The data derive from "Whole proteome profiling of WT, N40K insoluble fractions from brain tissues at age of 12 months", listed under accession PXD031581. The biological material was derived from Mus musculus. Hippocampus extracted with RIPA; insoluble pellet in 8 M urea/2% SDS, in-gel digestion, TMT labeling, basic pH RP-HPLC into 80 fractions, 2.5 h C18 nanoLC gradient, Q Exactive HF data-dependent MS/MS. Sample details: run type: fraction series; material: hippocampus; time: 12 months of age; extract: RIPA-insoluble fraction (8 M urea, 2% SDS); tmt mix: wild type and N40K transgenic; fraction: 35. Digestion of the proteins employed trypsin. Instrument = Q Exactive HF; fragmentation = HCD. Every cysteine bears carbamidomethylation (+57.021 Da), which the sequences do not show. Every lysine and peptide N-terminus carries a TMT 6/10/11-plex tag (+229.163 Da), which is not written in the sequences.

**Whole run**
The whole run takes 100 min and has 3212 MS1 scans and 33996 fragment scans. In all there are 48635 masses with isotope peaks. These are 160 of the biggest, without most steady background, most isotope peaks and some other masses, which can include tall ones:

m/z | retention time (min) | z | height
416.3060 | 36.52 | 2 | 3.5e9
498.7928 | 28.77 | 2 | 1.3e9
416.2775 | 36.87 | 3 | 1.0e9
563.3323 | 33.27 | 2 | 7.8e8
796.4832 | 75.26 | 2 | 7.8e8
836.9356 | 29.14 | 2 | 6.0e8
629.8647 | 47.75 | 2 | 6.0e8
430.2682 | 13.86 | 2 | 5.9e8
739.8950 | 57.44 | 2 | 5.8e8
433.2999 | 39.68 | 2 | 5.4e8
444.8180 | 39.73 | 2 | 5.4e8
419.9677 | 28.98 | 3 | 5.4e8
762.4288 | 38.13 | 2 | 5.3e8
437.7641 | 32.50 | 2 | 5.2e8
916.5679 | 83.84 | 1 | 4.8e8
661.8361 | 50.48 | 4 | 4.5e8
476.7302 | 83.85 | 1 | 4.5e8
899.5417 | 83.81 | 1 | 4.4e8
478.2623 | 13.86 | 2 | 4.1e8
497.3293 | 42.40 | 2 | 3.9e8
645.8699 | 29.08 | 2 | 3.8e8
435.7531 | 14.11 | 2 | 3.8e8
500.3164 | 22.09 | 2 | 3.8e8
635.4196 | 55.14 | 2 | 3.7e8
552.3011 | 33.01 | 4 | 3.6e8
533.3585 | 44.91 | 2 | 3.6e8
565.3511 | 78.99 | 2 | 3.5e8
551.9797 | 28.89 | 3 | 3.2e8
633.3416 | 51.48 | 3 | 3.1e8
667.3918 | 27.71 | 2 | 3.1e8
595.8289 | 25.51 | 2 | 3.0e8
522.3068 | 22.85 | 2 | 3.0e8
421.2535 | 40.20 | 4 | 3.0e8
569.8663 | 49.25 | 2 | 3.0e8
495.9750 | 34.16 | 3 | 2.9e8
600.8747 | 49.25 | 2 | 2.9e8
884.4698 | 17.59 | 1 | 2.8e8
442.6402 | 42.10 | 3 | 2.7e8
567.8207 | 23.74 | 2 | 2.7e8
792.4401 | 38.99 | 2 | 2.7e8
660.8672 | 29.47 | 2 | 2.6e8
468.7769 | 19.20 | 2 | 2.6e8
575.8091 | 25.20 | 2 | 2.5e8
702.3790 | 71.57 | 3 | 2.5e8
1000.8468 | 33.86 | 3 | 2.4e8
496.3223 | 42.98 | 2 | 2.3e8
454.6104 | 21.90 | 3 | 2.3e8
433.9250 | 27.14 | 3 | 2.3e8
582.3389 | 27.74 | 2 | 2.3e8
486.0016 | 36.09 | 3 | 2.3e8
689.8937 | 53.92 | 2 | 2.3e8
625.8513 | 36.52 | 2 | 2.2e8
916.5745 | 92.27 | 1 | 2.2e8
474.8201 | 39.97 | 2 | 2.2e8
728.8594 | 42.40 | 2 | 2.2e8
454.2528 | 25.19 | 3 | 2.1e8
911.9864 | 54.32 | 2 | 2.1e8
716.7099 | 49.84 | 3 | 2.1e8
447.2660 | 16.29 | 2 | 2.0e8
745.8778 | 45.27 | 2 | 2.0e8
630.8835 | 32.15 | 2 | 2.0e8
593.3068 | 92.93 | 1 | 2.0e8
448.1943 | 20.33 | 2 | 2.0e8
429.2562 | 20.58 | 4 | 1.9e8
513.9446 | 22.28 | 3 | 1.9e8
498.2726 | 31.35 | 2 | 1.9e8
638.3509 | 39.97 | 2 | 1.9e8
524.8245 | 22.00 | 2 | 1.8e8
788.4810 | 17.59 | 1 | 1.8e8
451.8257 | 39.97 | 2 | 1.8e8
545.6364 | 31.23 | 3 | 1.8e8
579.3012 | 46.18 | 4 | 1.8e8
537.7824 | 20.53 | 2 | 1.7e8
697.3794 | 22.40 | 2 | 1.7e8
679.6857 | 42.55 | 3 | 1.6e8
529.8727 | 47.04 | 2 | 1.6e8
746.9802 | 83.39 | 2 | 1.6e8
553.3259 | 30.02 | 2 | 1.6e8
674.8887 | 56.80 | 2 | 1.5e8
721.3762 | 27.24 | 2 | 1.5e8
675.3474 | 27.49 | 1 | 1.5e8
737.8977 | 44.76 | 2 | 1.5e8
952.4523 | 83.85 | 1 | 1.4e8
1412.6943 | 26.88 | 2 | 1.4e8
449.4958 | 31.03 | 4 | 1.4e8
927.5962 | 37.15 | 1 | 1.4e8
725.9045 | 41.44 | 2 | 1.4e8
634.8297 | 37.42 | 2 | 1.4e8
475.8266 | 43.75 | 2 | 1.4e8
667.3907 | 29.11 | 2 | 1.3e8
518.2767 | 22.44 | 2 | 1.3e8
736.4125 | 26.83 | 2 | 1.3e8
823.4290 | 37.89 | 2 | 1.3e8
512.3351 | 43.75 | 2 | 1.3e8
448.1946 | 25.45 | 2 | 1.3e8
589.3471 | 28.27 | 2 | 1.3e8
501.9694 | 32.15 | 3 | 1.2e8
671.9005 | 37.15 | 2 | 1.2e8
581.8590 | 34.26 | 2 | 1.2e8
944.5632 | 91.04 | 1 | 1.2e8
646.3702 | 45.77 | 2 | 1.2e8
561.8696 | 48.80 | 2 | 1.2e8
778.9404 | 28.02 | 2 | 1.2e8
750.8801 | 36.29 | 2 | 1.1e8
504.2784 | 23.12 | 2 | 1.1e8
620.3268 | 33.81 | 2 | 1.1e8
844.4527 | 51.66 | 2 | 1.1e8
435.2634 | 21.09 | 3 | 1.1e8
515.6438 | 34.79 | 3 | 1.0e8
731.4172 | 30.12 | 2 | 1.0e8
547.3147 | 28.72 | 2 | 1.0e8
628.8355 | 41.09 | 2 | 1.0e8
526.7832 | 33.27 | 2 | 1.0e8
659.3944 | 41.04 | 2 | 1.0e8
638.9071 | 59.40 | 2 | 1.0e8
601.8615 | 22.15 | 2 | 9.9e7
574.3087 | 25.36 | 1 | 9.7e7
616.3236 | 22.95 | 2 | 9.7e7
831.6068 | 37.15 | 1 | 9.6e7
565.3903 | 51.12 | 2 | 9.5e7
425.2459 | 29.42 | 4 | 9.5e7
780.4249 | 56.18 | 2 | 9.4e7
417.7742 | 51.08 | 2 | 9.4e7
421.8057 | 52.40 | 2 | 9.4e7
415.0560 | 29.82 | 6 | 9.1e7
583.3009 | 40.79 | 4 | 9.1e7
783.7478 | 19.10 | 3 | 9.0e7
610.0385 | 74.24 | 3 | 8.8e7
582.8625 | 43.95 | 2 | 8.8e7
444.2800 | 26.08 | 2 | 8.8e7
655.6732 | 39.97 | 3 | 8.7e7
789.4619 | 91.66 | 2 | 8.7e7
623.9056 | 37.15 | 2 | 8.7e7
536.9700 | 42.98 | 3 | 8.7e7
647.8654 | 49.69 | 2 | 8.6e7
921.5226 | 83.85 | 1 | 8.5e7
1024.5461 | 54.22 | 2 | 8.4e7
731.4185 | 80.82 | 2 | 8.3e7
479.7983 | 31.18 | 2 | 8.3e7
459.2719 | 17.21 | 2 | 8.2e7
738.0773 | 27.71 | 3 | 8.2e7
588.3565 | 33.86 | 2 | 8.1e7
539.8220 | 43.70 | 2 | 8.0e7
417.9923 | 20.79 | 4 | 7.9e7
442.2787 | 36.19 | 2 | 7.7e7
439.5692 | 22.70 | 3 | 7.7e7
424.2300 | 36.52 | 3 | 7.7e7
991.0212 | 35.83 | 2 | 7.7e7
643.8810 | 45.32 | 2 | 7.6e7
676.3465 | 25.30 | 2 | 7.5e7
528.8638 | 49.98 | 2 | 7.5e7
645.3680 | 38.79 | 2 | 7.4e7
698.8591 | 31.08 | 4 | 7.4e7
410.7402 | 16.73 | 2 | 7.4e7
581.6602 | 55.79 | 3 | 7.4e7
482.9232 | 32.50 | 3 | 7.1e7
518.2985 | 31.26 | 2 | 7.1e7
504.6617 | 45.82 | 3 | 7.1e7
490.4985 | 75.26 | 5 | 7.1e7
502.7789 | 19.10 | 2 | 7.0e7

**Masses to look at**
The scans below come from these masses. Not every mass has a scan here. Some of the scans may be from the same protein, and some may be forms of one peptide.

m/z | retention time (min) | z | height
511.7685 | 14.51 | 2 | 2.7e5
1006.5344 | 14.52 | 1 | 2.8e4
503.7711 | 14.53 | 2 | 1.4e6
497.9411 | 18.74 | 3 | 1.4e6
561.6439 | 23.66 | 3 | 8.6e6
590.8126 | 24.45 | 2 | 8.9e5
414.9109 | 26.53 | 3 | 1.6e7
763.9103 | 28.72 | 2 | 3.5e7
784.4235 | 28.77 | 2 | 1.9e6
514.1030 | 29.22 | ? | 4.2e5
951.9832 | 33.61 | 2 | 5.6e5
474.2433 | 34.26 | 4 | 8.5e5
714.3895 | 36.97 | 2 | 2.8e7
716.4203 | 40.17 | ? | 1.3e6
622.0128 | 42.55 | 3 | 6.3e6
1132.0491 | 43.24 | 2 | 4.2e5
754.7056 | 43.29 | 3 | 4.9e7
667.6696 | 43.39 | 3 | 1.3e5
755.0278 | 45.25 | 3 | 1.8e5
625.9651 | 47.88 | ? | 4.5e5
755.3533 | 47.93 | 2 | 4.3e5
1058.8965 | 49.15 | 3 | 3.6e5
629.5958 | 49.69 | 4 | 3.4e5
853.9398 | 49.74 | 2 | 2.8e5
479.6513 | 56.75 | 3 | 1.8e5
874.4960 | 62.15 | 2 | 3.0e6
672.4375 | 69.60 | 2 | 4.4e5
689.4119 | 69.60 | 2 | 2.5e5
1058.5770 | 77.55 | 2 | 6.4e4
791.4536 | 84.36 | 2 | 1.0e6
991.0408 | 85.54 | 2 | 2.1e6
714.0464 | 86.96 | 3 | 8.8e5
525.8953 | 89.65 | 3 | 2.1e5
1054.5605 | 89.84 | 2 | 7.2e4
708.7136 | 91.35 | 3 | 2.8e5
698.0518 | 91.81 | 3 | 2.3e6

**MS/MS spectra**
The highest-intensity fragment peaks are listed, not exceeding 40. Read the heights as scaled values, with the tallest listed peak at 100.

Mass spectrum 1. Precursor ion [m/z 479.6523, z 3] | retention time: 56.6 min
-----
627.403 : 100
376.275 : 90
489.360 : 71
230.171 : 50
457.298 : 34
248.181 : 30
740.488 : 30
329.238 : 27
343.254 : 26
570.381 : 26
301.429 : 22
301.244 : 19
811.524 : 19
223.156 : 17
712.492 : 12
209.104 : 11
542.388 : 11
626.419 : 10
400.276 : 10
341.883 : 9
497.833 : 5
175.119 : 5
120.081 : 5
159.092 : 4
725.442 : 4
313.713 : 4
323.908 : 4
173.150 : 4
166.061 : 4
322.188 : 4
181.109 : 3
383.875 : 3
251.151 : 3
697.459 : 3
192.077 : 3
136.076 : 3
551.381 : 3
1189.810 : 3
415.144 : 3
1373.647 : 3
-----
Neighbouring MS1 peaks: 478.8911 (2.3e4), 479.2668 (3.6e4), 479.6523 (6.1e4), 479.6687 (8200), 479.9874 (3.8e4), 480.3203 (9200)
Match: VAGLGLAHIK (prob. 0.99)
From: cDNA sequence BC034090 (BC034090, A0A087WP46)
Annotated peaks: internal AH-CO 181.11, internal AH 209.10, internal HI-CO 223.16, intact tag 230.17, internal HI 251.15, a1 301.24, y3 2+ 313.71, internal LAH 322.19, b1 329.24, y1 376.28, b2 400.28, b3 457.30, y2 489.36, a4 542.39, b4 570.38, y3 626.42, b5 627.40, y4 697.46, a6 712.49, b6 740.49, b7 811.52

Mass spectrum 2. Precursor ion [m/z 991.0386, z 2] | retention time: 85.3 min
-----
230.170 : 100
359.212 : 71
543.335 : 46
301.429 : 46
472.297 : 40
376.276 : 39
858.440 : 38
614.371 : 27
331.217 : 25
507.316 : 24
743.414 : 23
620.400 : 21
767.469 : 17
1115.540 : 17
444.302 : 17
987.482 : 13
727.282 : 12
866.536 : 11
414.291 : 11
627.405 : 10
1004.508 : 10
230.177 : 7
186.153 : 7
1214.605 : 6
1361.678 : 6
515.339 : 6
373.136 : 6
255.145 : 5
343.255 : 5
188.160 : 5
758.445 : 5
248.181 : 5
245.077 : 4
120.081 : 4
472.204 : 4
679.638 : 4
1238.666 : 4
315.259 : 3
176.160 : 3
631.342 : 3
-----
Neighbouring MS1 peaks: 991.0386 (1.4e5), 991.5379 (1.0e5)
Match: ELAAEDEQVFLMK (prob. 0.99)
From: Cytoplasmic dynein 1 light intermediate chain 2 (Dync1li2, Q6PDL0)
Annotated peaks: imm F 120.08, intact tag 230.17, internal ED 245.08, a1 331.22, b1 359.21, internal DEQ 373.14, y1 376.28, a2 444.30, internal DEQV 472.20, b2 472.30, y2 507.32, a3 515.34, b3 543.34, b4 614.37, y3 620.40, b5 743.41, y4 767.47, b6 858.44, y5 866.54, b7 987.48, b8 1115.54, b9 1214.61, y8 1238.67, b10 1361.68

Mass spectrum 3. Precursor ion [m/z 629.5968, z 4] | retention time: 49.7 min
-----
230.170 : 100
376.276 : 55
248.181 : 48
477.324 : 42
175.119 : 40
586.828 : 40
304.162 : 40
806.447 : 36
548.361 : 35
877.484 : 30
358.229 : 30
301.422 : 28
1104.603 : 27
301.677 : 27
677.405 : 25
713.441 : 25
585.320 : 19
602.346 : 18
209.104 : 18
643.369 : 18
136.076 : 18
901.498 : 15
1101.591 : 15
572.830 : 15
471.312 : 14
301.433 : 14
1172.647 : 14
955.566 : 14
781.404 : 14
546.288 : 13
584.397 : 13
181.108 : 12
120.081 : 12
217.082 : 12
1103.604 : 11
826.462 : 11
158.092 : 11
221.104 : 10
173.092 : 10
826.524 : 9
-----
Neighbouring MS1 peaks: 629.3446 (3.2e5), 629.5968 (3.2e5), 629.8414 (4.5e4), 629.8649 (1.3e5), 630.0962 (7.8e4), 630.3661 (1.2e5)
Match: RTDLQLSELSQHAEEATK selected as M+1 (prob. 0.98)
From: Centrosomal protein of 128 kDa (Cep128, Q8BI22)
Annotated peaks: intact tag 230.17, b3 2+ 301.68, y1 376.28, y2 477.32, y3 548.36, b3-NH3 585.32, b8 2+ 586.83, b3 602.35, b9 2+ 643.37, y4 677.41, y5 806.45, b5-NH3 826.46, y6 877.48, b8 1172.65

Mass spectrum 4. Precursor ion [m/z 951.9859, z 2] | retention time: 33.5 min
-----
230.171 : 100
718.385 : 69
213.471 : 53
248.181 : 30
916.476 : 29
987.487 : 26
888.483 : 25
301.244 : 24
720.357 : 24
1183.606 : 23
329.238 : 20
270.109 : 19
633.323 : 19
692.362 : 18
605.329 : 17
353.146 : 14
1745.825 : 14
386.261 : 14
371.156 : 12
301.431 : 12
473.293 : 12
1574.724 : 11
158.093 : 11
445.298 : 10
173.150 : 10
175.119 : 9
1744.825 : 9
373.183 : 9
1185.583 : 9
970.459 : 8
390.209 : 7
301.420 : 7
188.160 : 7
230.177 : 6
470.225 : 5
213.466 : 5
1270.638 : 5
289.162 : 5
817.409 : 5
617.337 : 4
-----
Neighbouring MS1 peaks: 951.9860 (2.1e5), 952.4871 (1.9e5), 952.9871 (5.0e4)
Match: VGSCSPVPGDTVQTGGR (prob. 0.99)
From: Serine/threonine-protein kinase ULK2 (Ulk2, Q9QY01)
Annotated peaks: y1-NH3 158.09, y1 175.12, intact tag 230.17, internal PGD 270.11, y3 289.16, a1 301.24, b1 329.24, internal PGDT 371.16, y4-NH3 373.18, b2 386.26, y4 390.21, a3 445.30, internal PGDTV 470.23, b3 473.29, a4 605.33, y6 617.34, b4 633.32, a5 692.36, y7 718.39, b5 720.36, b6 817.41, a7 888.48, b7 916.48, y10-NH3 970.46, y10 987.49, y12 1183.61, b10 1185.58, y13 1270.64, y16 1574.72

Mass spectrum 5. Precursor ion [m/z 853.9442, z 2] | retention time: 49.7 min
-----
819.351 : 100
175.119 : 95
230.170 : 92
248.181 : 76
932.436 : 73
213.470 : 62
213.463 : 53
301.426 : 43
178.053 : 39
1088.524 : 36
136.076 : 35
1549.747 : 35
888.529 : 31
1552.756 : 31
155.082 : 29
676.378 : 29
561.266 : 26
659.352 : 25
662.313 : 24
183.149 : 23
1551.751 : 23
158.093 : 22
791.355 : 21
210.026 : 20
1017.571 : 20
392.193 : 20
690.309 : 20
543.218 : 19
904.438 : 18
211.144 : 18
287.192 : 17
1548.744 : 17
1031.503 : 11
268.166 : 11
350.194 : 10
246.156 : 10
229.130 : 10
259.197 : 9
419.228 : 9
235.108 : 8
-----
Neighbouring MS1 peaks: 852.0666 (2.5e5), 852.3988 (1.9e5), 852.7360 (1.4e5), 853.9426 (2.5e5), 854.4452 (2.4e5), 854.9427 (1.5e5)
Match: GCNEELVGPLYAR (prob. 0.99)
From: Contactin-associated protein 1 (Cntnap1, O54991)
Annotated peaks: imm Y 136.08, internal GP 155.08, y1-NH3 158.09, y1 175.12, internal PL-CO 183.15, internal PL 211.14, y2-NH3 229.13, intact tag 230.17, internal YA 235.11, y2 246.16, a1 259.20, internal GPL 268.17, b1 287.19, y3-NH3 392.19, a2 419.23, b3 561.27, y6-NH3 659.35, a4 662.31, y6 676.38, b4 690.31, a5 791.36, b5 819.35, y8 888.53, a6 904.44, b6 932.44, y9 1017.57, b7 1031.50, b8 1088.52

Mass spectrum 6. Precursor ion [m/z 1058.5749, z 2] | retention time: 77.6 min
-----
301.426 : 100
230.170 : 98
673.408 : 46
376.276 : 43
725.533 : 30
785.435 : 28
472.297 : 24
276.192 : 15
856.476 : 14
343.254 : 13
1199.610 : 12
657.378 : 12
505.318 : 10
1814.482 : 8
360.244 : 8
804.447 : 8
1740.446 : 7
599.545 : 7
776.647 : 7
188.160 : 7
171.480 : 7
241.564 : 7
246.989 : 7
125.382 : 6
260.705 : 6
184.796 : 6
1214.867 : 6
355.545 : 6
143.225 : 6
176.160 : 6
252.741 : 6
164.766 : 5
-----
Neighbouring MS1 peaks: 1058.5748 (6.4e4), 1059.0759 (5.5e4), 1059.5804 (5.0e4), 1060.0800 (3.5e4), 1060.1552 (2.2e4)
Match: LEQGQAIDDLMPAQ[Deamidated]K (prob. 0.99)
From: Creatine kinase B-type (Ckb, Q04447)
Annotated peaks: intact tag 230.17, b1 343.25, y1 376.28, b2 472.30, y2 505.32, b4 657.38, y4 673.41, b5 785.44, y5 804.45, b6 856.48, b9 1199.61

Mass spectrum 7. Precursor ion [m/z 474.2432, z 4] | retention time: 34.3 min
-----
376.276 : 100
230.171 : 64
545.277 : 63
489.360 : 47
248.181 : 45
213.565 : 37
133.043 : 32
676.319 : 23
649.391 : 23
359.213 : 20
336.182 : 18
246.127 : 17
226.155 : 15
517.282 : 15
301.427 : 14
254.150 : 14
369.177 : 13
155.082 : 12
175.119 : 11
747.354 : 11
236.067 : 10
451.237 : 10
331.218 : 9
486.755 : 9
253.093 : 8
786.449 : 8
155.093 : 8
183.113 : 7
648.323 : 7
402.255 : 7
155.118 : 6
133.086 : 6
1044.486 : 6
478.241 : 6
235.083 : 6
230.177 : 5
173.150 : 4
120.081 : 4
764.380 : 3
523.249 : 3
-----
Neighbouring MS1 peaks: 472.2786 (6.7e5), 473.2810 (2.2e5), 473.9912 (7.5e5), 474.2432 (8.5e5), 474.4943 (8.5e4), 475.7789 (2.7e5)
Match: EDAMAM[Oxidation]VDHCLK (prob. 0.90)
From: Matrin-3 (Matr3, Q8K310)
Annotated peaks: imm C(cam) 133.04, intact tag 230.17, internal DH 253.09, a1 331.22, b1 359.21, y1 376.28, y5 2+ 451.24, y2 489.36, a3 517.28, b3 545.28, a4 648.32, y3 649.39, b4 676.32, b5 747.35, y4 786.45, b8-CH4SO 1044.49

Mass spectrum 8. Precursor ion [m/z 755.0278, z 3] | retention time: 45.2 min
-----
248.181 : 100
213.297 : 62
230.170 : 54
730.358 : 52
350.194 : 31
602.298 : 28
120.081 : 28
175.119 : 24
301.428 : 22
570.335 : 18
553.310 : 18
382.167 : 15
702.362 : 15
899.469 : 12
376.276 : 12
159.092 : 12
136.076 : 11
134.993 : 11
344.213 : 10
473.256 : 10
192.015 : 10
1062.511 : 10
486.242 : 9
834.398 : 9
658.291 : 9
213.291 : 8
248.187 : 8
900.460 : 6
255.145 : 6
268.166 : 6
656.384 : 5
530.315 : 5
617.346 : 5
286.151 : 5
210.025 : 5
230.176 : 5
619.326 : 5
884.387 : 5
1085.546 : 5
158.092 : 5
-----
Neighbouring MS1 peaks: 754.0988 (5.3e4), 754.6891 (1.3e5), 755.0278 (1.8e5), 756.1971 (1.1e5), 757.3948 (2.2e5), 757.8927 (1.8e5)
Match: NEEQHFYWGGSQPGIQR selected as M+1 (prob. 0.65) or NEEQHFYWGGSQ[Deamidated]PGIQR (prob. 0.05) or other (prob. 0.30)
Deamidation and a 13C precursor both add about 1 Da.
From: Contactin-associated protein 1 (Cntnap1, O54991), if the peptide is right
Annotated peaks (top candidate): imm F 120.08, imm Y 136.08, y1-NH3 158.09, imm W 159.09, y1 175.12, intact tag 230.17, internal PGI 268.17, y2-NH3 286.15, b1 344.21, b2 473.26, y5-NH3 553.31, y5 570.34, b3 602.30, a4 702.36, b4 730.36, y9 899.47, y10 1085.55

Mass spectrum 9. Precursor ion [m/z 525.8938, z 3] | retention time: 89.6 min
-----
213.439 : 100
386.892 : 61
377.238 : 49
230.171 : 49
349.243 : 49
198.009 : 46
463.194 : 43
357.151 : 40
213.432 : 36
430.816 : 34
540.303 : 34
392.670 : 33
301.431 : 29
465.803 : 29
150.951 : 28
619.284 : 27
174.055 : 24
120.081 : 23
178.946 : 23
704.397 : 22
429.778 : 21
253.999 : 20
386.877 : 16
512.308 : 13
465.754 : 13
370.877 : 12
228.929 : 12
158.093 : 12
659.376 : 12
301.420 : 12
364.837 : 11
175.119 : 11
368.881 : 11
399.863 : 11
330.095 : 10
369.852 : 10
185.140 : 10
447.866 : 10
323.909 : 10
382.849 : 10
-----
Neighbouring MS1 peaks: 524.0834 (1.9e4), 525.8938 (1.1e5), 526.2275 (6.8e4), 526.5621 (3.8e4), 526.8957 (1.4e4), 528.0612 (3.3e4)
Match: unassigned

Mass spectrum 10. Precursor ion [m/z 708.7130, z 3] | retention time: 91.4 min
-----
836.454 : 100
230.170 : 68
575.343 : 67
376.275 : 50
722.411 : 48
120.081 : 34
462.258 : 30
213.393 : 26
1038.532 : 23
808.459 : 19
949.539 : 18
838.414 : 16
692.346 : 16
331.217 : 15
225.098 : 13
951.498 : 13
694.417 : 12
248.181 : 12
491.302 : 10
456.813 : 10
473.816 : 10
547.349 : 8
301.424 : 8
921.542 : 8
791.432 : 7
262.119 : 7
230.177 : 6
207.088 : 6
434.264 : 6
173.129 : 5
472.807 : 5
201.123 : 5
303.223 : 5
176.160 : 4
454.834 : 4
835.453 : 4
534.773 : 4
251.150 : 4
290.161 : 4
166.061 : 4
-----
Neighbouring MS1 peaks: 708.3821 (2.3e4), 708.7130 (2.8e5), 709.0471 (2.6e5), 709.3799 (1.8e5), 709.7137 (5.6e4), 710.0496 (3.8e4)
Match: TMLFNIHSLEW[Dioxidation]DK (prob. 0.90)
From: Glycerol kinase (Gk, Q64516) (or a close relative)
Annotated peaks: imm F 120.08, internal SL-CO 173.13, internal SL 201.12, internal HS-H2O 207.09, internal HS 225.10, intact tag 230.17, internal IH 251.15, internal FN 262.12, a1 303.22, b1 331.22, y1 376.28, a2 434.26, b2 462.26, y2 491.30, a3 547.35, b3 575.34, y3-NH3 692.35, a4 694.42, b4 722.41, a5 808.46, b5 836.45, y4 838.41, a6 921.54, b6 949.54, y5 951.50, y6 1038.53

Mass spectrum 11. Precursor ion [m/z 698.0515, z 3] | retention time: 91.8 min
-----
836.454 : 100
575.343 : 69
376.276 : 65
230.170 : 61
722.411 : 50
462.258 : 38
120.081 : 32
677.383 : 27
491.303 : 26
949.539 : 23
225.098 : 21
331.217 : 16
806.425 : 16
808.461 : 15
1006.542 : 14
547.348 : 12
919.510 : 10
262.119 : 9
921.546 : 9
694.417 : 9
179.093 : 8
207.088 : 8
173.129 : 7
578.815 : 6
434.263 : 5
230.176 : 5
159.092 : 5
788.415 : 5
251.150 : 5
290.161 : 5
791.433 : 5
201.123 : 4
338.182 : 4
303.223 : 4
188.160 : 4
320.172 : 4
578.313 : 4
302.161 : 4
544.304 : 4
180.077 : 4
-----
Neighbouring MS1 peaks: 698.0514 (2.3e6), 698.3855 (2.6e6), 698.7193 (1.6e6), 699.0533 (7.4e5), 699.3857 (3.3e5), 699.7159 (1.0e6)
Against scan 10, the neutral mass is about 31.98 Da lighter. Recurring here: that scan's b1, b2, b3, b4, b5, b6, y1 and y2. Shifted by that mass: that scan's y4 to 806.43, y5 to 919.51, y6 to 1006.54.
Match: TMLFNIHSLEWDK (prob. 0.99)
From: Glycerol kinase (Gk, Q64516) (or a close relative)
Annotated peaks: imm F 120.08, imm W 159.09, internal SL-CO 173.13, internal SL 201.12, internal HS-H2O 207.09, internal HS 225.10, intact tag 230.17, internal IH 251.15, internal FN 262.12, a1 303.22, internal IHS-H2O 320.17, b1 331.22, internal IHS 338.18, y1 376.28, a2 434.26, b2 462.26, y2 491.30, a3 547.35, b3 575.34, b8-H2O 2+ 578.31, b8-H2O 2+ iso1 578.82, y3 677.38, a4 694.42, b4 722.41, y4-H2O 788.42, y4 806.43, a5 808.46, b5 836.45, y5 919.51, a6 921.55, b6 949.54, y6 1006.54

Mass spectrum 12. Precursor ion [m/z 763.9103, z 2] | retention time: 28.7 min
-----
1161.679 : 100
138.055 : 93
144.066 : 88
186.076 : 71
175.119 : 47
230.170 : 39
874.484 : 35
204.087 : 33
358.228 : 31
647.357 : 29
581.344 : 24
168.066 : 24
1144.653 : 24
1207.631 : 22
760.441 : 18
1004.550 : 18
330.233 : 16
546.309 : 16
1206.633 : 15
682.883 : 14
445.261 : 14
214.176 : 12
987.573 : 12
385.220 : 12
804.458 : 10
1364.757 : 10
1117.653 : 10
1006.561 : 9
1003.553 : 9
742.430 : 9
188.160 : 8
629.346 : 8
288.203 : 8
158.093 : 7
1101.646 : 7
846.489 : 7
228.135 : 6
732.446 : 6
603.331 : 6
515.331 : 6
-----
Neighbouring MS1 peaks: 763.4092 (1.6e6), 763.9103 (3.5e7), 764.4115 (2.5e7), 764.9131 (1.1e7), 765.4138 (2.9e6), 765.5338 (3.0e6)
Match: QSTTLNLR, carrying O-linked sugar of composition HexNAc1Hex1 (+365.132 Da) at an undetermined site (prob. 0.90)
From: Oligodendrocyte-myelin glycoprotein (Omg, Q63912)
Annotated peaks: oxonium HexNAc fragment 138.06, oxonium HexNAc fragment 144.07, y1-NH3 158.09, oxonium HexNAc-2H2O 168.07, y1 175.12, oxonium HexNAc-H2O 186.08, oxonium HexNAc 204.09, internal LN 228.14, intact tag 230.17, y2 288.20, a1 330.23, b1 358.23, y3-NH3 385.22, b2 445.26, y4 515.33, b3 546.31, Y0 2+ 581.34, b4-H2O 629.35, b4 647.36, Y1 2+ 682.88, a5 732.45, b5-H2O 742.43, b5 760.44, y7 804.46, a6 846.49, b6 874.48, b7 987.57, Y0 1161.68, Y1 1364.76

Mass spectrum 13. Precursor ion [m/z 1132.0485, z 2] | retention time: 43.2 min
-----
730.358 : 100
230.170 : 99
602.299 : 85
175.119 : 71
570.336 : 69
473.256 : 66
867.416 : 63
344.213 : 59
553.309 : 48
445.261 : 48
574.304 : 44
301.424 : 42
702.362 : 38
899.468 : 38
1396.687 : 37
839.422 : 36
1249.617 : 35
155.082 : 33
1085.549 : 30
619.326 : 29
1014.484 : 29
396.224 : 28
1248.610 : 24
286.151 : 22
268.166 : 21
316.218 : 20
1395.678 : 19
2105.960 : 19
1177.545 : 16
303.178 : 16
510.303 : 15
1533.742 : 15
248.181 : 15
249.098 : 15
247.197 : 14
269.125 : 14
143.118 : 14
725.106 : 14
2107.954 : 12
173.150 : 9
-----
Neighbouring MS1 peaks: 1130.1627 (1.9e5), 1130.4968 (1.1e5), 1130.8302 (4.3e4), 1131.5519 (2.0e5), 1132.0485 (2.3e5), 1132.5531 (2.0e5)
Match: NEEQHFYWGGSQPGIQR selected as M+1 (prob. 0.99)
From: Contactin-associated protein 1 (Cntnap1, O54991)
Annotated peaks: internal PG 155.08, y1 175.12, intact tag 230.17, internal PGI 268.17, y2-NH3 286.15, y2 303.18, a1 316.22, b1 344.21, internal QPGI 396.22, a2 445.26, b2 473.26, y5-NH3 553.31, y5 570.34, a3 574.30, b3 602.30, a4 702.36, b4 730.36, a5 839.42, b5 867.42, y9 899.47, b6 1014.48, y10 1085.55, b7 1177.55, y11 1248.61, y11 iso1 1249.62, y12 1395.68, y12 iso1 1396.69

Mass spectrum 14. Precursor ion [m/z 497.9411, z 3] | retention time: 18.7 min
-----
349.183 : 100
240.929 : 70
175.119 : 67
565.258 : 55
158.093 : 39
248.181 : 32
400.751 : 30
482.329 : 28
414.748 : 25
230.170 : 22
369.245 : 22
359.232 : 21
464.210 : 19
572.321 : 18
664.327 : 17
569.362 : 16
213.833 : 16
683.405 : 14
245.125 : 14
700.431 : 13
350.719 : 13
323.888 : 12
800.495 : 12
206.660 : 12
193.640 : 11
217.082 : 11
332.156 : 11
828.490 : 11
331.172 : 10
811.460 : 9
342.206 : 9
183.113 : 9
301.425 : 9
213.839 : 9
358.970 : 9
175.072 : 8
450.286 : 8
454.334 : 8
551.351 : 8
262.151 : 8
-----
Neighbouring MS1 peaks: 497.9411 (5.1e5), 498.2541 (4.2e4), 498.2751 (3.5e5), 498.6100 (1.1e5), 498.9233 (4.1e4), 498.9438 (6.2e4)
Match: RISNQVTDSSR (prob. 0.99)
From: Disheveled-associated activator of morphogenesis 1 (Daam1, Q8BPM0)
Annotated peaks: y1-NH3 158.09, internal SS 175.07, y1 175.12, b1 2+ 193.64, internal TD 217.08, intact tag 230.17, y2-NH3 245.13, y2 262.15, y3-H2O 331.17, y3-NH3 332.16, b4-NH3 2+ 342.21, y3 349.18, b4 2+ 350.72, b5 2+ 414.75, y4 464.21, b2-NH3 482.33, y5 565.26, b3-NH3 569.36, b8 2+ 572.32, y6 664.33, b4-NH3 683.41, b4 700.43, a5 800.50, b5-NH3 811.46, b5 828.49

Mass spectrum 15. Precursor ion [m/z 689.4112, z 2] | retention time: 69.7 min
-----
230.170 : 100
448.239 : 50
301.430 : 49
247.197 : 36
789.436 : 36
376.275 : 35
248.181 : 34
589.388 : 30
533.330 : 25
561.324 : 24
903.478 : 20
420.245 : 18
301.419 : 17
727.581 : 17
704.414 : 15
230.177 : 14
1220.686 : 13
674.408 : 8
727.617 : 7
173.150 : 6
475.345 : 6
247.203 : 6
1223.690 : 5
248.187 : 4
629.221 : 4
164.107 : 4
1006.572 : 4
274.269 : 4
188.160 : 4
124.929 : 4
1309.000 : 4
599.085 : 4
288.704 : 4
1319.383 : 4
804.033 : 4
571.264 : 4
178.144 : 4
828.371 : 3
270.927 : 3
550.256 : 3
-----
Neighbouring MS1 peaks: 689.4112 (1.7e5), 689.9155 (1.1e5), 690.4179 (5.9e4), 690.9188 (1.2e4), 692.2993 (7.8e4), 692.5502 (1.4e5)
Match: W[Dioxidation]LLDNVK (prob. 0.90)
From: Glycerol kinase (Gk, Q64516)
Annotated peaks: intact tag 230.17, y1 376.28, a1 420.25, b1 448.24, y2 475.35, a2 533.33, b2 561.32, y3 589.39, b3 674.41, y4 704.41, b4 789.44, b5 903.48

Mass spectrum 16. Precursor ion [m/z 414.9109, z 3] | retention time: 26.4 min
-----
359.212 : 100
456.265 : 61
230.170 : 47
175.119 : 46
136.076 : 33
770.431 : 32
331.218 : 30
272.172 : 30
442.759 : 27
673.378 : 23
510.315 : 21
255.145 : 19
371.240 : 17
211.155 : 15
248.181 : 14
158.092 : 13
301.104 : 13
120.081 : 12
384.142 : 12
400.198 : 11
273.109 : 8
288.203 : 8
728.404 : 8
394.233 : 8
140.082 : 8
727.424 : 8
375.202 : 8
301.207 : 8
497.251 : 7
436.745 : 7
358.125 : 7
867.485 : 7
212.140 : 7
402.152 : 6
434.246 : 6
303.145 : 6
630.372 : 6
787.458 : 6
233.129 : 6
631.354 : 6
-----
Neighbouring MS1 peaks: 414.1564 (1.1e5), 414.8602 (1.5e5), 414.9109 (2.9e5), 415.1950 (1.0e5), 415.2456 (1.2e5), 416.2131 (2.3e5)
Match: EPPYRVPR (prob. 0.99)
From: Matrin-3 (Matr3, Q8K310)
Annotated peaks: imm Y 136.08, y1-NH3 158.09, y1 175.12, intact tag 230.17, y2-NH3 255.15, y2 272.17, a1 331.22, b1 359.21, y3 371.24, y6 2+ 394.23, y7-NH3 2+ 434.25, b5 2+ 436.75, y7 2+ 442.76, b2 456.27, y4-NH3 510.32, y5-NH3 673.38, y6-NH3 770.43, y6 787.46, y7-NH3 867.49

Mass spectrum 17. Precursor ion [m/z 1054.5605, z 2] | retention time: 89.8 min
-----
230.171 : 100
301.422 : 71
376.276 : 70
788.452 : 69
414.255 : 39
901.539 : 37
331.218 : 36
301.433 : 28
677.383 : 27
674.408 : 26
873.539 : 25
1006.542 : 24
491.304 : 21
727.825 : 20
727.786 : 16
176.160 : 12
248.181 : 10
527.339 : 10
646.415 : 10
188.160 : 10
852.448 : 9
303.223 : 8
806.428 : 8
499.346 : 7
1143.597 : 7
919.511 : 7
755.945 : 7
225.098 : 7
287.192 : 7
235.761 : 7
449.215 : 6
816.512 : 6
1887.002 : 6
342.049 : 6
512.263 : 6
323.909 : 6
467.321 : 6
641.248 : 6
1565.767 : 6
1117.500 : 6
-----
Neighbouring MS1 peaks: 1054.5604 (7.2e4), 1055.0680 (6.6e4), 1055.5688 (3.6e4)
Compared with scan 11, this peptide measures about 15.97 Da heavier. The peaks in common include that scan's b1, y1, y2, y3, y4, y5 and y6.
Match: TM[Oxidation]LFNIHSLEWDK (prob. 0.90)
From: Glycerol kinase (Gk, Q64516) (or a close relative)
Annotated peaks: intact tag 230.17, a1 303.22, b1 331.22, y1 376.28, b2-CH4SO 414.26, y2 491.30, internal FNIH 512.26, b3-CH4SO 527.34, b4-CH4SO 674.41, y3 677.38, b5-CH4SO 788.45, y4 806.43, b5 852.45, b6-CH4SO 901.54, y5 919.51, y6 1006.54, y7 1143.60

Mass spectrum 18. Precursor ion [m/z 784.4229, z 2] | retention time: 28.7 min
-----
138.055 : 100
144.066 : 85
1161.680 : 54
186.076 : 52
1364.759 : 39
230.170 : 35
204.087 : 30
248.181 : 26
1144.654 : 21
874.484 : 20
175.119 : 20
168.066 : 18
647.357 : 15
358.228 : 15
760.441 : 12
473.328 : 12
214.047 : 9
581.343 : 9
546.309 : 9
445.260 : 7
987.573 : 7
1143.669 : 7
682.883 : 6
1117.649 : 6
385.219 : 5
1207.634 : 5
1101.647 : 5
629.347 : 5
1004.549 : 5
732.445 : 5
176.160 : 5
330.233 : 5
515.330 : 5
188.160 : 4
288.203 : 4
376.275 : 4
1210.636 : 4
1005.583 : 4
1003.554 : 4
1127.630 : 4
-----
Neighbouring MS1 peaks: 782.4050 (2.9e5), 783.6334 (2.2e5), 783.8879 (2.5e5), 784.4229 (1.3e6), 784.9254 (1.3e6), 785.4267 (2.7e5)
Match: QSTTLNLR and O-linked sugar of composition HexNAc2 (+406.159 Da), position not fixed by the fragments (prob. 0.90)
From: Oligodendrocyte-myelin glycoprotein (Omg, Q63912)
Annotated peaks: oxonium HexNAc fragment 138.06, oxonium HexNAc fragment 144.07, oxonium HexNAc-2H2O 168.07, y1 175.12, oxonium HexNAc-H2O 186.08, oxonium HexNAc 204.09, intact tag 230.17, y2 288.20, a1 330.23, b1 358.23, y3-NH3 385.22, b2 445.26, y4 515.33, b3 546.31, Y0 2+ 581.34, b4-H2O 629.35, b4 647.36, Y1 2+ 682.88, a5 732.45, b5 760.44, b6 874.48, b7 987.57, Y0 1161.68, Y1 1364.76

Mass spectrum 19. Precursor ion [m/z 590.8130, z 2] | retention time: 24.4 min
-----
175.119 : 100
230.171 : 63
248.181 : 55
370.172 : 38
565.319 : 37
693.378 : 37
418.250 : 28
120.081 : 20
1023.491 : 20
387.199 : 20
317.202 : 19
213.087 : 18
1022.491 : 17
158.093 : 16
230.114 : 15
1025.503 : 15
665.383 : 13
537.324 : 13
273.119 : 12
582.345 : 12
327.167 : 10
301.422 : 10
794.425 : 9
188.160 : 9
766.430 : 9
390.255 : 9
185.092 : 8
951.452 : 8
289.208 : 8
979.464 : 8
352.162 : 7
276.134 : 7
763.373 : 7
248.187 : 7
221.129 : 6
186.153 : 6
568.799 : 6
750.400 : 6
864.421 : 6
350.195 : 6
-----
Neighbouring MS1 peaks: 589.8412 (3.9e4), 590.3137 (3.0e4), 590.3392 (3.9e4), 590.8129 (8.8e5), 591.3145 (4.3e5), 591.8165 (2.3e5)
Match: STFQTPDR (prob. 0.99)
From: Protein kinase C gamma type (Prkcg, P63318)
Annotated peaks: imm F 120.08, y1-NH3 158.09, y1 175.12, internal PD-CO 185.09, internal PD 213.09, internal QT 230.11, intact tag 230.17, y2-NH3 273.12, internal FQ 276.13, a1 289.21, b1 317.20, internal QTP 327.17, y3-NH3 370.17, y3 387.20, a2 390.26, b2 418.25, a3 537.32, b3 565.32, a4 665.38, b4 693.38, y6 763.37, a5 766.43, b5 794.43, y7 864.42

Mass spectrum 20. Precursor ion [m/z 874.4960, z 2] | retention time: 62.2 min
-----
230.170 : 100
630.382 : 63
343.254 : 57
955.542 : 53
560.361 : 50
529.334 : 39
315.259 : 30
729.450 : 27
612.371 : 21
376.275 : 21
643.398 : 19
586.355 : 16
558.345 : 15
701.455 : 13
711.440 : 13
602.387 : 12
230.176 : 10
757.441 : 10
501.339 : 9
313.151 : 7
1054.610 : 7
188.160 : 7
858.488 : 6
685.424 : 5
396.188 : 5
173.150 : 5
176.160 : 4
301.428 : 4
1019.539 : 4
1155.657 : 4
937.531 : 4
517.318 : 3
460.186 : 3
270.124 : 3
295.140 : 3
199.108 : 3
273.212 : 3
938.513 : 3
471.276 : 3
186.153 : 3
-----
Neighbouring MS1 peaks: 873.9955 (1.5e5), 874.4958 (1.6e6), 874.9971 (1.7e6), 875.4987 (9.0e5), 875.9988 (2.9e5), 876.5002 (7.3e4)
Match: LWTVPTNM[Oxidation]PSK (prob. 0.99)
From: Oligodendrocyte-myelin glycoprotein (Omg, Q63912)
Annotated peaks: internal PT 199.11, intact tag 230.17, internal PTN-H2O 295.14, internal PTN 313.15, a1 315.26, b1 343.25, y1 376.28, internal PTNM[Oxidation] 460.19, a2 501.34, b2 529.33, y3 560.36, a3 602.39, b3-H2O 612.37, b3 630.38, y4-CH4SO 643.40, a4 701.46, b4-H2O 711.44, b4 729.45, y5-CH4SO 757.44, y6-CH4SO 858.49, y7-CH4SO 955.54, y7 1019.54, y8-CH4SO 1054.61, y9-CH4SO 1155.66

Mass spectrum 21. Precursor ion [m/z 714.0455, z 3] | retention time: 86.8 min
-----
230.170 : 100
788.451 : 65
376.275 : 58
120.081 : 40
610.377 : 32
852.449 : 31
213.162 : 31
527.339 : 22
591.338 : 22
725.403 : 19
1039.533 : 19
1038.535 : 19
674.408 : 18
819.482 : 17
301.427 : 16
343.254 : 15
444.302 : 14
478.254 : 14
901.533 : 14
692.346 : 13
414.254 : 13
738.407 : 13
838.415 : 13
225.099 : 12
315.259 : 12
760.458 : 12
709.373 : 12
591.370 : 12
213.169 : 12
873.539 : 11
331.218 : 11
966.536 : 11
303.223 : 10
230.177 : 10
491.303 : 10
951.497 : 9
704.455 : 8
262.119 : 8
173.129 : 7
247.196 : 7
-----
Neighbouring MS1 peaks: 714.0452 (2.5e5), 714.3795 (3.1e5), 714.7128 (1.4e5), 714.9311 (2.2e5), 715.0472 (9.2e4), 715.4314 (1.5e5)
Relative to scan 10, this peptide measures about 16.00 Da heavier. Recurring here: scan 10's b1, y1, y2, y4, y5 and y6. Shifted by that mass: that scan's b2 to 478.25, b3 to 591.34, b4 to 738.41, b5 to 852.45.
Match: TM[Oxidation]LFNIHSLEW[Dioxidation]DK (prob. 0.90)
From: Glycerol kinase (Gk, Q64516) (or a close relative)
Annotated peaks: imm F 120.08, intact tag 230.17, a1 303.22, b1 331.22, y1 376.28, b2-CH4SO 414.25, b2 478.25, y2 491.30, b3-CH4SO 527.34, b3 591.34, b4-CH4SO 674.41, y3-NH3 692.35, y3 709.37, b4 738.41, b5-CH4SO 788.45, y4 838.42, b5 852.45, b6-CH4SO 901.53, y5 951.50, y6 1038.54, y6 iso1 1039.53

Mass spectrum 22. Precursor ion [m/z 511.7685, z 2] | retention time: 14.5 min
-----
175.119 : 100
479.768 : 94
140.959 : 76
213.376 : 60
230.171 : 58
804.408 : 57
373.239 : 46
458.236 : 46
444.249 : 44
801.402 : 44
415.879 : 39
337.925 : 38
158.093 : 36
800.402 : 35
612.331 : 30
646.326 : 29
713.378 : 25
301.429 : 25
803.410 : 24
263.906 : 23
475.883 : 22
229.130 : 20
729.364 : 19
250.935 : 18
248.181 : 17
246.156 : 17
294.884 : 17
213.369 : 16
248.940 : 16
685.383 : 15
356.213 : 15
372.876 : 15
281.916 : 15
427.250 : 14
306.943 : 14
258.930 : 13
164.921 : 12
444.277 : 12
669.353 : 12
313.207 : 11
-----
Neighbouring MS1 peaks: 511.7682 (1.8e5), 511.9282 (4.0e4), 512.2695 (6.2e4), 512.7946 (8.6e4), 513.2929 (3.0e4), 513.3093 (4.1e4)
Match: M[Oxidation]NQGTAR (prob. 0.98)
From: Matrin-3 (Matr3, Q8K310)
Annotated peaks: y1-NH3 158.09, y1 175.12, y2-NH3 229.13, intact tag 230.17, y2 246.16, b2-CH4SO 427.25, precursor-CH4SO 2+ 479.77, b4-CH4SO 612.33, y6 646.33, b5-CH4SO 713.38

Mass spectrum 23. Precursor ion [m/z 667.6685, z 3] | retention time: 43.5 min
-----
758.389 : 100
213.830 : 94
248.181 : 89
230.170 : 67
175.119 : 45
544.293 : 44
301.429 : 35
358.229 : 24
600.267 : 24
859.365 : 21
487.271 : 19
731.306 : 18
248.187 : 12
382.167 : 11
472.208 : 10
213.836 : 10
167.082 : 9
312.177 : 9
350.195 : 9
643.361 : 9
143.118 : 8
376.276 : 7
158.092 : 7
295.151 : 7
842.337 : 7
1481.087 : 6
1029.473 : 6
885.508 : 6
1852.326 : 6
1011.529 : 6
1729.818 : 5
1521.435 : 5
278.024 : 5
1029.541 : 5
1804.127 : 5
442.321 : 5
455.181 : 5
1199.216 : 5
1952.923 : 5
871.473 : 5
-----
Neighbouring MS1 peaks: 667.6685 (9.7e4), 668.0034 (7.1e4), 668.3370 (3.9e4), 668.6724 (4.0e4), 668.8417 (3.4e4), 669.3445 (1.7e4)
Match: QEGVDLTGIQMQCHR (prob. 0.99)
From: SLIT and NTRK-like protein 3 (Slitrk3, Q810B9)
Annotated peaks: y1-NH3 158.09, y1 175.12, intact tag 230.17, y2-NH3 295.15, y2 312.18, b1 358.23, y3-NH3 455.18, y3 472.21, b2 487.27, b3 544.29, y4 600.27, b4 643.36, y5 731.31, b5 758.39, y6-NH3 842.34, y6 859.37, b6 871.47, b8-H2O 1011.53, y8 1029.47, b8 1029.54

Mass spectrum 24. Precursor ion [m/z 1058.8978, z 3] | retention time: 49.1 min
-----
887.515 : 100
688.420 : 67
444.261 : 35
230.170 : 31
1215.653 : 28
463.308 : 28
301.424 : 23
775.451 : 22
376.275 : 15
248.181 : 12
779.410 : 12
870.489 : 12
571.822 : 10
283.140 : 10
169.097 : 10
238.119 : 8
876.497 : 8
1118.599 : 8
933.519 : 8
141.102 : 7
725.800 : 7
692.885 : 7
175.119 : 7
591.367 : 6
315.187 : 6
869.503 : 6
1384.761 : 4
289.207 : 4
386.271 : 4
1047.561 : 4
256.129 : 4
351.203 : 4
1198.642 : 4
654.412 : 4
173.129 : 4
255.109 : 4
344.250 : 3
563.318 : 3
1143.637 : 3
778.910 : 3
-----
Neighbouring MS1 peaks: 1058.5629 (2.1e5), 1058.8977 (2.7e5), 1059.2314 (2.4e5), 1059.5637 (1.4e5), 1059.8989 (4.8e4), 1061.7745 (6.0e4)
Match: RTIATDPASIEGDTTSLPANGTSPQSK selected as M+1 (prob. 0.99)
From: Centrosomal protein of 128 kDa (Cep128, Q8BI22)
Annotated peaks: internal PA-CO 141.10, internal PA 169.10, intact tag 230.17, internal PAS-H2O 238.12, internal PAS 256.13, internal PAN 283.14, y1 376.28, b1 386.27, b6 2+ 444.26, y2 463.31, b9 2+ 571.82, y3 591.37, b4-NH3 654.41, y4 688.42, b11 2+ 692.89, y5 775.45, b13 2+ 778.91, b13 2+ iso1 779.41, b6-H2O 869.50, b6-NH3 870.49, y6 876.50, b6 887.52, y7 933.52, y8 1047.56, y9 1118.60, y10 1215.65, b11 1384.76

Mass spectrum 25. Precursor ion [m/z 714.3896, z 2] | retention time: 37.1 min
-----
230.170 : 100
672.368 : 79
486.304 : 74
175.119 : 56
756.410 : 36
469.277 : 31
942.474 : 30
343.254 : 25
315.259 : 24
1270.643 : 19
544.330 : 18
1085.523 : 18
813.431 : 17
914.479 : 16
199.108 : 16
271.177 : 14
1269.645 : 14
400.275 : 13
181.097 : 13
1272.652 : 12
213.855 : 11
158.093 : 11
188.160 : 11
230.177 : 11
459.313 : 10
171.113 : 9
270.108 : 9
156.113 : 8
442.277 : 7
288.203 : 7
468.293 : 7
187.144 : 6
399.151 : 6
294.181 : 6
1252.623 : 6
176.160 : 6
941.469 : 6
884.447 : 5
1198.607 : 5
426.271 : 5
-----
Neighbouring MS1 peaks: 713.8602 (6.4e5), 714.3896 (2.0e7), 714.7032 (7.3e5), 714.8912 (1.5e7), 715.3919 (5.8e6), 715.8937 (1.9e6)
Match: LGSGPDGEPTIR (prob. 0.99)
From: Protein kinase C gamma type (Prkcg, P63318)
Annotated peaks: y1-NH3 158.09, internal PT-CO 171.11, y1 175.12, internal PT-H2O 181.10, internal PT 199.11, intact tag 230.17, internal GPD 270.11, y2-NH3 271.18, y2 288.20, a1 315.26, b1 343.25, internal PDGE 399.15, b2 400.28, a3 459.31, y4-H2O 468.29, y4-NH3 469.28, y4 486.30, b4 544.33, y6 672.37, b6 756.41, b7 813.43, y8 884.45, a8 914.48, y9 941.47, b8 942.47, y11 1085.52

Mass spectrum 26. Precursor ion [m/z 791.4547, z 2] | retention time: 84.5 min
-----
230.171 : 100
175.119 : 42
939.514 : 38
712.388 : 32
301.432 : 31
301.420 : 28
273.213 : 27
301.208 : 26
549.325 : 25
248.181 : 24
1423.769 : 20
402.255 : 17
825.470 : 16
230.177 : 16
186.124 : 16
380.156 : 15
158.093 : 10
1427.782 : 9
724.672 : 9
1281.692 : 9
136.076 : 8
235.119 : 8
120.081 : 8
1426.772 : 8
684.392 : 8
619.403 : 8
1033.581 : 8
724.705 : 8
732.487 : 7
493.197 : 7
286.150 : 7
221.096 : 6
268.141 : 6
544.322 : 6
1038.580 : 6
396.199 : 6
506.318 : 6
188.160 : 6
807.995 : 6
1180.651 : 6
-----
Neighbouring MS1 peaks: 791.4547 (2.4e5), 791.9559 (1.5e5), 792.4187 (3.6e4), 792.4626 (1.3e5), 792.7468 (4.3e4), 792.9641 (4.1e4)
Match: ATFYLNVLQQR (prob. 0.99)
From: Coatomer subunit gamma-2 (Copg2, Q9QXK3)
Annotated peaks: imm F 120.08, imm Y 136.08, y1-NH3 158.09, y1 175.12, intact tag 230.17, a1 273.21, y2-NH3 286.15, b1 301.21, b2 402.26, y4 544.32, b3 549.33, a4 684.39, b4 712.39, b5 825.47, b6 939.51, y8 1033.58, b7 1038.58, y9 1180.65, y10 1281.69

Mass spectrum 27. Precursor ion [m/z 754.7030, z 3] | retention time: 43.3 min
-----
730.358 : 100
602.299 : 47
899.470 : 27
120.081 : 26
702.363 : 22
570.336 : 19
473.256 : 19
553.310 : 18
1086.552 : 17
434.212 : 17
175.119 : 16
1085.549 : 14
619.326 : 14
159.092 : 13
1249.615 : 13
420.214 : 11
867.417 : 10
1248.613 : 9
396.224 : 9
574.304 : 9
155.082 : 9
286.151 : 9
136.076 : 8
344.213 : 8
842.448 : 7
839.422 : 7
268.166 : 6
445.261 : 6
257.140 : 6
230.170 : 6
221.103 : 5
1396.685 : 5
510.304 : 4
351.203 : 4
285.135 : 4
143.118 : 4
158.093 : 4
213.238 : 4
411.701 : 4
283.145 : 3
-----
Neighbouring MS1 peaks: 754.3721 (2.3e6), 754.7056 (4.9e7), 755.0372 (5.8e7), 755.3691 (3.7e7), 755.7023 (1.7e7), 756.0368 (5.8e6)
Match: NEEQHFYWGGSQPGIQR (prob. 0.99)
From: Contactin-associated protein 1 (Cntnap1, O54991)
Annotated peaks: imm F 120.08, imm Y 136.08, internal PG 155.08, y1-NH3 158.09, imm W 159.09, y1 175.12, intact tag 230.17, internal HF-CO 257.14, internal PGI 268.17, internal HF 285.14, y2-NH3 286.15, b1 344.21, internal QPGI 396.22, b5 2+ 434.21, a2 445.26, b2 473.26, y5-NH3 553.31, y5 570.34, a3 574.30, b3 602.30, a4 702.36, b4 730.36, a5 839.42, y8 842.45, b5 867.42, y9 899.47, y10 1085.55, y10 iso1 1086.55, y11 1248.61, y11 iso1 1249.62

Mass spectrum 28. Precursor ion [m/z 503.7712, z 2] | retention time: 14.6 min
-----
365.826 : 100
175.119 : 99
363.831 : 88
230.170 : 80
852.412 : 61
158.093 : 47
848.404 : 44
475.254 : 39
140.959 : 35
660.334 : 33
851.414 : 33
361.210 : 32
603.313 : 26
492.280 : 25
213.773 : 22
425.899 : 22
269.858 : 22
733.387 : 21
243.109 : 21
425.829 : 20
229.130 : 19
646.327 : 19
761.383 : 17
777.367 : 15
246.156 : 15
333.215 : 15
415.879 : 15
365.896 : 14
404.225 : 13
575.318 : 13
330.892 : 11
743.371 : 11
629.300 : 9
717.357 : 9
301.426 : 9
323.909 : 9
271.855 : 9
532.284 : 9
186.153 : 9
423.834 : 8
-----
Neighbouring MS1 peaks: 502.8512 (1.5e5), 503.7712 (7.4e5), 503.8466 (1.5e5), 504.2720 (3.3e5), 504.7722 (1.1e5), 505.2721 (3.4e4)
Relative to scan 22, the neutral mass is about 15.99 Da lighter. The peaks in common include that scan's y1, y2 and y6.
Match: MNQGTAR (prob. 0.99)
From: Matrin-3 (Matr3, Q8K310)
Annotated peaks: y1-NH3 158.09, y1 175.12, y2-NH3 229.13, intact tag 230.17, y2 246.16, a1 333.22, b1 361.21, y4 404.23, b2 475.25, y5 532.28, a3 575.32, b3 603.31, y6-NH3 629.30, y6 646.33, b4 660.33, a5 733.39, b5-H2O 743.37, b5 761.38

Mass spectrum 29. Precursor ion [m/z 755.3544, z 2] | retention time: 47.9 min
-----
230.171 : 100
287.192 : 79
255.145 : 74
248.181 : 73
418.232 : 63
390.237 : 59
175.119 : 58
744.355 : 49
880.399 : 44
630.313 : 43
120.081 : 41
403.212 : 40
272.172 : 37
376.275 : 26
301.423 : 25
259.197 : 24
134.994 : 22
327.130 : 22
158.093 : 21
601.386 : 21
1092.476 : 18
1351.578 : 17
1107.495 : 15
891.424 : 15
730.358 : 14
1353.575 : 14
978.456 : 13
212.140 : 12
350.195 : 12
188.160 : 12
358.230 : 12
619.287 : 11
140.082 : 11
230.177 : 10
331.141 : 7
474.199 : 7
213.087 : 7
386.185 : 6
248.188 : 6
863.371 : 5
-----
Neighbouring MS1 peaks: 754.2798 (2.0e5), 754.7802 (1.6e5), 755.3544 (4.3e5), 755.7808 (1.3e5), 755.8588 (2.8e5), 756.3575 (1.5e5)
Match: GMPN[Deamidated]NFSEMPR (prob. 0.99)
From: Oligodendrocyte-myelin glycoprotein (Omg, Q63912)
Annotated peaks: imm F 120.08, y1-NH3 158.09, y1 175.12, internal PN[Deamidated] 213.09, intact tag 230.17, y2-NH3 255.15, a1 259.20, y2 272.17, b1 287.19, internal PN[Deamidated]N 327.13, y3-NH3 386.19, a2 390.24, y3 403.21, b2 418.23, internal PN[Deamidated]NF 474.20, y5 619.29, b4 630.31, b5 744.36, y7-NH3 863.37, y7 880.40, b6 891.42, b7 978.46, y9 1092.48, b8 1107.50

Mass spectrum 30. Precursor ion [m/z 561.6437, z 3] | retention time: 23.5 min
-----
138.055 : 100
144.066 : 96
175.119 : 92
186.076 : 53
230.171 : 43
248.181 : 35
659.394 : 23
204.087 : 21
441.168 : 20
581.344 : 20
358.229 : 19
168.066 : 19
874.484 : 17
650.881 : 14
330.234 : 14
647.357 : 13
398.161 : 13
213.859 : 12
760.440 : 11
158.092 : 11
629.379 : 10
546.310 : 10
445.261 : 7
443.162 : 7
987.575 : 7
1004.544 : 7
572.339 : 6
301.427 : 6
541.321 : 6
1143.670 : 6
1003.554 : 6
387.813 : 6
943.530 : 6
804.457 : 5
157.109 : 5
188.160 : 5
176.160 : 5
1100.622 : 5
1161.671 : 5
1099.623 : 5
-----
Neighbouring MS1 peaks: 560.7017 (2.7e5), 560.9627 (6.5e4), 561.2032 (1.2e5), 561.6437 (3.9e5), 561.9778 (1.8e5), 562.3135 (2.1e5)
Match: QSTTLNLRR plus O-linked sugar of composition HexNAc1Hex1 (+365.132 Da), site not determined (prob. 0.90)
From: Oligodendrocyte-myelin glycoprotein (Omg, Q63912)
Annotated peaks: oxonium HexNAc fragment 138.06, oxonium HexNAc fragment 144.07, y1-H2O 157.11, y1-NH3 158.09, oxonium HexNAc-2H2O 168.07, y1 175.12, oxonium HexNAc-H2O 186.08, oxonium HexNAc 204.09, intact tag 230.17, a1 330.23, b1 358.23, b2 445.26, y4-NH3 541.32, b3 546.31, b8 2+ 572.34, b4 647.36, Y0 2+ 659.39, b5 760.44, b6 874.48, y8-NH3 943.53, b7 987.58, b8 1143.67

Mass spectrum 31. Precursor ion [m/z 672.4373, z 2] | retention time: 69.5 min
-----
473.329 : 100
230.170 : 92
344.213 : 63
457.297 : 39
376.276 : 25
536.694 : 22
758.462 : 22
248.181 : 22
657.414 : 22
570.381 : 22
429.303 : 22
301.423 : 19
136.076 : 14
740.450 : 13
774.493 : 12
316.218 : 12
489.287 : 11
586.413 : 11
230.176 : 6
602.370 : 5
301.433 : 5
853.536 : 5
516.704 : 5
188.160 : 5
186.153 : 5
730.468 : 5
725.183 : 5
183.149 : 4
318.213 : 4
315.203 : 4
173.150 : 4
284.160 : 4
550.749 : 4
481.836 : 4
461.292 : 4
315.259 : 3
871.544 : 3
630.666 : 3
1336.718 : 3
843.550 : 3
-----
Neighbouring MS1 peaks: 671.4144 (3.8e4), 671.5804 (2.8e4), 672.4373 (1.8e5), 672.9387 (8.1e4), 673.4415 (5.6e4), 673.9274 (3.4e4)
Match: NLLSTLPK (prob. 0.99)
From: Leucine-rich repeat and calponin homology domain-containing protein 2 (Lrch2, Q3UMG5)
Annotated peaks: intact tag 230.17, a1 316.22, b1 344.21, y1 376.28, a2 429.30, b2 457.30, y2 473.33, b3 570.38, y3 586.41, b4 657.41, a5 730.47, b5-H2O 740.45, b5 758.46, y5 774.49, a6 843.55, b6-H2O 853.54, b6 871.54

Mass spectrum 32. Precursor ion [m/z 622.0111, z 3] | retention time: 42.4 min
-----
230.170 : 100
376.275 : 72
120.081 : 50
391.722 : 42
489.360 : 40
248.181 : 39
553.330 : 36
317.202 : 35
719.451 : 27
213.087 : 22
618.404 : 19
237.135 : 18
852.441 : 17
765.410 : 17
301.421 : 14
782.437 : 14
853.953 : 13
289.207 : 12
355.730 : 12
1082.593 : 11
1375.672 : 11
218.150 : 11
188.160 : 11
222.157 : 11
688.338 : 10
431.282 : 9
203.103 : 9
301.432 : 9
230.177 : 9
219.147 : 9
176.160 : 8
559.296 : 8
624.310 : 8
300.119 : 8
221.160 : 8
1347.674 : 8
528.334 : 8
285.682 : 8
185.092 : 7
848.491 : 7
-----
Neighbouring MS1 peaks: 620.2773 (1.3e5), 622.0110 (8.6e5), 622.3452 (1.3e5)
Match: SPRPDSFETEIK (prob. 0.99)
From: Rab3 GTPase-activating protein non-catalytic subunit (Rab3gap2, Q8BMG7)
Annotated peaks: imm F 120.08, internal PD-CO 185.09, internal PD 213.09, intact tag 230.17, b3 2+ 285.68, a1 289.21, internal PDS 300.12, b1 317.20, y1 376.28, b5 2+ 391.72, y2 489.36, b3-NH3 553.33, y3 618.40, b10 2+ 688.34, y4 719.45, b5-NH3 765.41, b5 782.44, y5 848.49, b6-NH3 852.44, y7 1082.59, a10 1347.67, b10 1375.67

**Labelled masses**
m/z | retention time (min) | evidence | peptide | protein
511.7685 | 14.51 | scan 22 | M[Oxidation]NQGTAR | Matr3
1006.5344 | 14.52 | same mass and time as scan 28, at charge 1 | MNQGTAR | Matr3
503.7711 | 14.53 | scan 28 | MNQGTAR | Matr3
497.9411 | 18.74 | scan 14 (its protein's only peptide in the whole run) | RISNQVTDSSR | Daam1 (rests on one peptide)
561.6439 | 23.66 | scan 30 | QSTTLNLRR plus O-linked sugar of composition HexNAc1Hex1 (+365.132 Da), site not determined | Omg
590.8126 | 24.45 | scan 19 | STFQTPDR | Prkcg
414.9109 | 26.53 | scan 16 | EPPYRVPR | Matr3
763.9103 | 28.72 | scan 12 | QSTTLNLR + O-linked sugar of composition HexNAc1Hex1 (+365.132 Da) (site open) | Omg
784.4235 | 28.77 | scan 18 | QSTTLNLR with O-linked sugar of composition HexNAc2 (+406.159 Da); the site is not settled | Omg
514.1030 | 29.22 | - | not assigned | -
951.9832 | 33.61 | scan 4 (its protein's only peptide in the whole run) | VGSCSPVPGDTVQTGGR | Ulk2 (rests on one peptide)
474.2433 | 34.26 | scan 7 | EDAMAM[Oxidation]VDHCLK | Matr3
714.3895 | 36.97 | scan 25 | LGSGPDGEPTIR | Prkcg
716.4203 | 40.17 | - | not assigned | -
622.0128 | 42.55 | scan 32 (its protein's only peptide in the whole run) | SPRPDSFETEIK | Rab3gap2 (rests on one peptide)
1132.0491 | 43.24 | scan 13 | NEEQHFYWGGSQPGIQR selected as M+1 | Cntnap1
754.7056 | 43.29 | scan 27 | NEEQHFYWGGSQPGIQR | Cntnap1
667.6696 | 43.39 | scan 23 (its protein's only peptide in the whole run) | QEGVDLTGIQMQCHR | Slitrk3 (rests on one peptide)
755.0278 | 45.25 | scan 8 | NEEQHFYWGGSQPGIQR selected as M+1 (uncertain) | Cntnap1, if the peptide is right
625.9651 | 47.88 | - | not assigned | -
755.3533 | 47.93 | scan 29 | GMPN[Deamidated]NFSEMPR | Omg
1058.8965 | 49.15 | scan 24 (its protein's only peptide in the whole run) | RTIATDPASIEGDTTSLPANGTSPQSK selected as M+1 | Cep128 (rests on one peptide)
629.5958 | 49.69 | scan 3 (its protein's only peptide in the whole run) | RTDLQLSELSQHAEEATK selected as M+1 | Cep128 (rests on one peptide)
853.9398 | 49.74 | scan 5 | GCNEELVGPLYAR | Cntnap1
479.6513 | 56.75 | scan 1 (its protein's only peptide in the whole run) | VAGLGLAHIK | cDNA sequence BC034090 (A0A087WP46) (rests on one peptide)
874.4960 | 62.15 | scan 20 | LWTVPTNM[Oxidation]PSK | Omg
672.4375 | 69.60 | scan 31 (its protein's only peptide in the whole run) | NLLSTLPK | Lrch2 (rests on one peptide)
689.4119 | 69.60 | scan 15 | W[Dioxidation]LLDNVK | Gk
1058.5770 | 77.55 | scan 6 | LEQGQAIDDLMPAQ[Deamidated]K | Ckb
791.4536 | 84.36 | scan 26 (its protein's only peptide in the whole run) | ATFYLNVLQQR | Copg2 (rests on one peptide)
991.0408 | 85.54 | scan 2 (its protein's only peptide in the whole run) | ELAAEDEQVFLMK | Dync1li2 (rests on one peptide)
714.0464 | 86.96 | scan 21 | TM[Oxidation]LFNIHSLEW[Dioxidation]DK | Gk (or a close relative)
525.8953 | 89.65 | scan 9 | not assigned | -
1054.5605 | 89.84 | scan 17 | TM[Oxidation]LFNIHSLEWDK | Gk (or a close relative)
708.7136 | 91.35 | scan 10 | TMLFNIHSLEW[Dioxidation]DK | Gk (or a close relative)
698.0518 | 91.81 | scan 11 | TMLFNIHSLEWDK | Gk (or a close relative)

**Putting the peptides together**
- Scans 3 and 24: 2 peptides of Centrosomal protein of 128 kDa (Cep128, Q8BI22). These scans cover residues 438-455 and 1065-1091 of its 1102 residues.
- Scans 5, 13 and 27: 2 peptides of Contactin-associated protein 1 (Cntnap1, O54991). These scans cover residues 25-37 and 699-715 of its 1385 residues. Scan 8 may belong here too.
- Scans 7, 16, 22 and 28: 3 peptides of Matrin-3 (Matr3, Q8K310). These scans cover residues 45-51, 168-175 and 543-554 of its 846 residues.
- Scans 10, 11, 15, 17 and 21: 2 peptides of Glycerol kinase (Gk, Q64516). These scans cover residues 156-162 and 205-217 of its 559 residues. 1 of the peptides could also come from a close relative.
- Scans 12, 18, 20, 29 and 30: 4 peptides of Oligodendrocyte-myelin glycoprotein (Omg, Q63912). These scans cover residues 158-168 and 385-404 of its 440 residues.
- Scans 19 and 25: 2 peptides of Protein kinase C gamma type (Prkcg, P63318). These scans cover residues 422-429 and 598-609 of its 697 residues.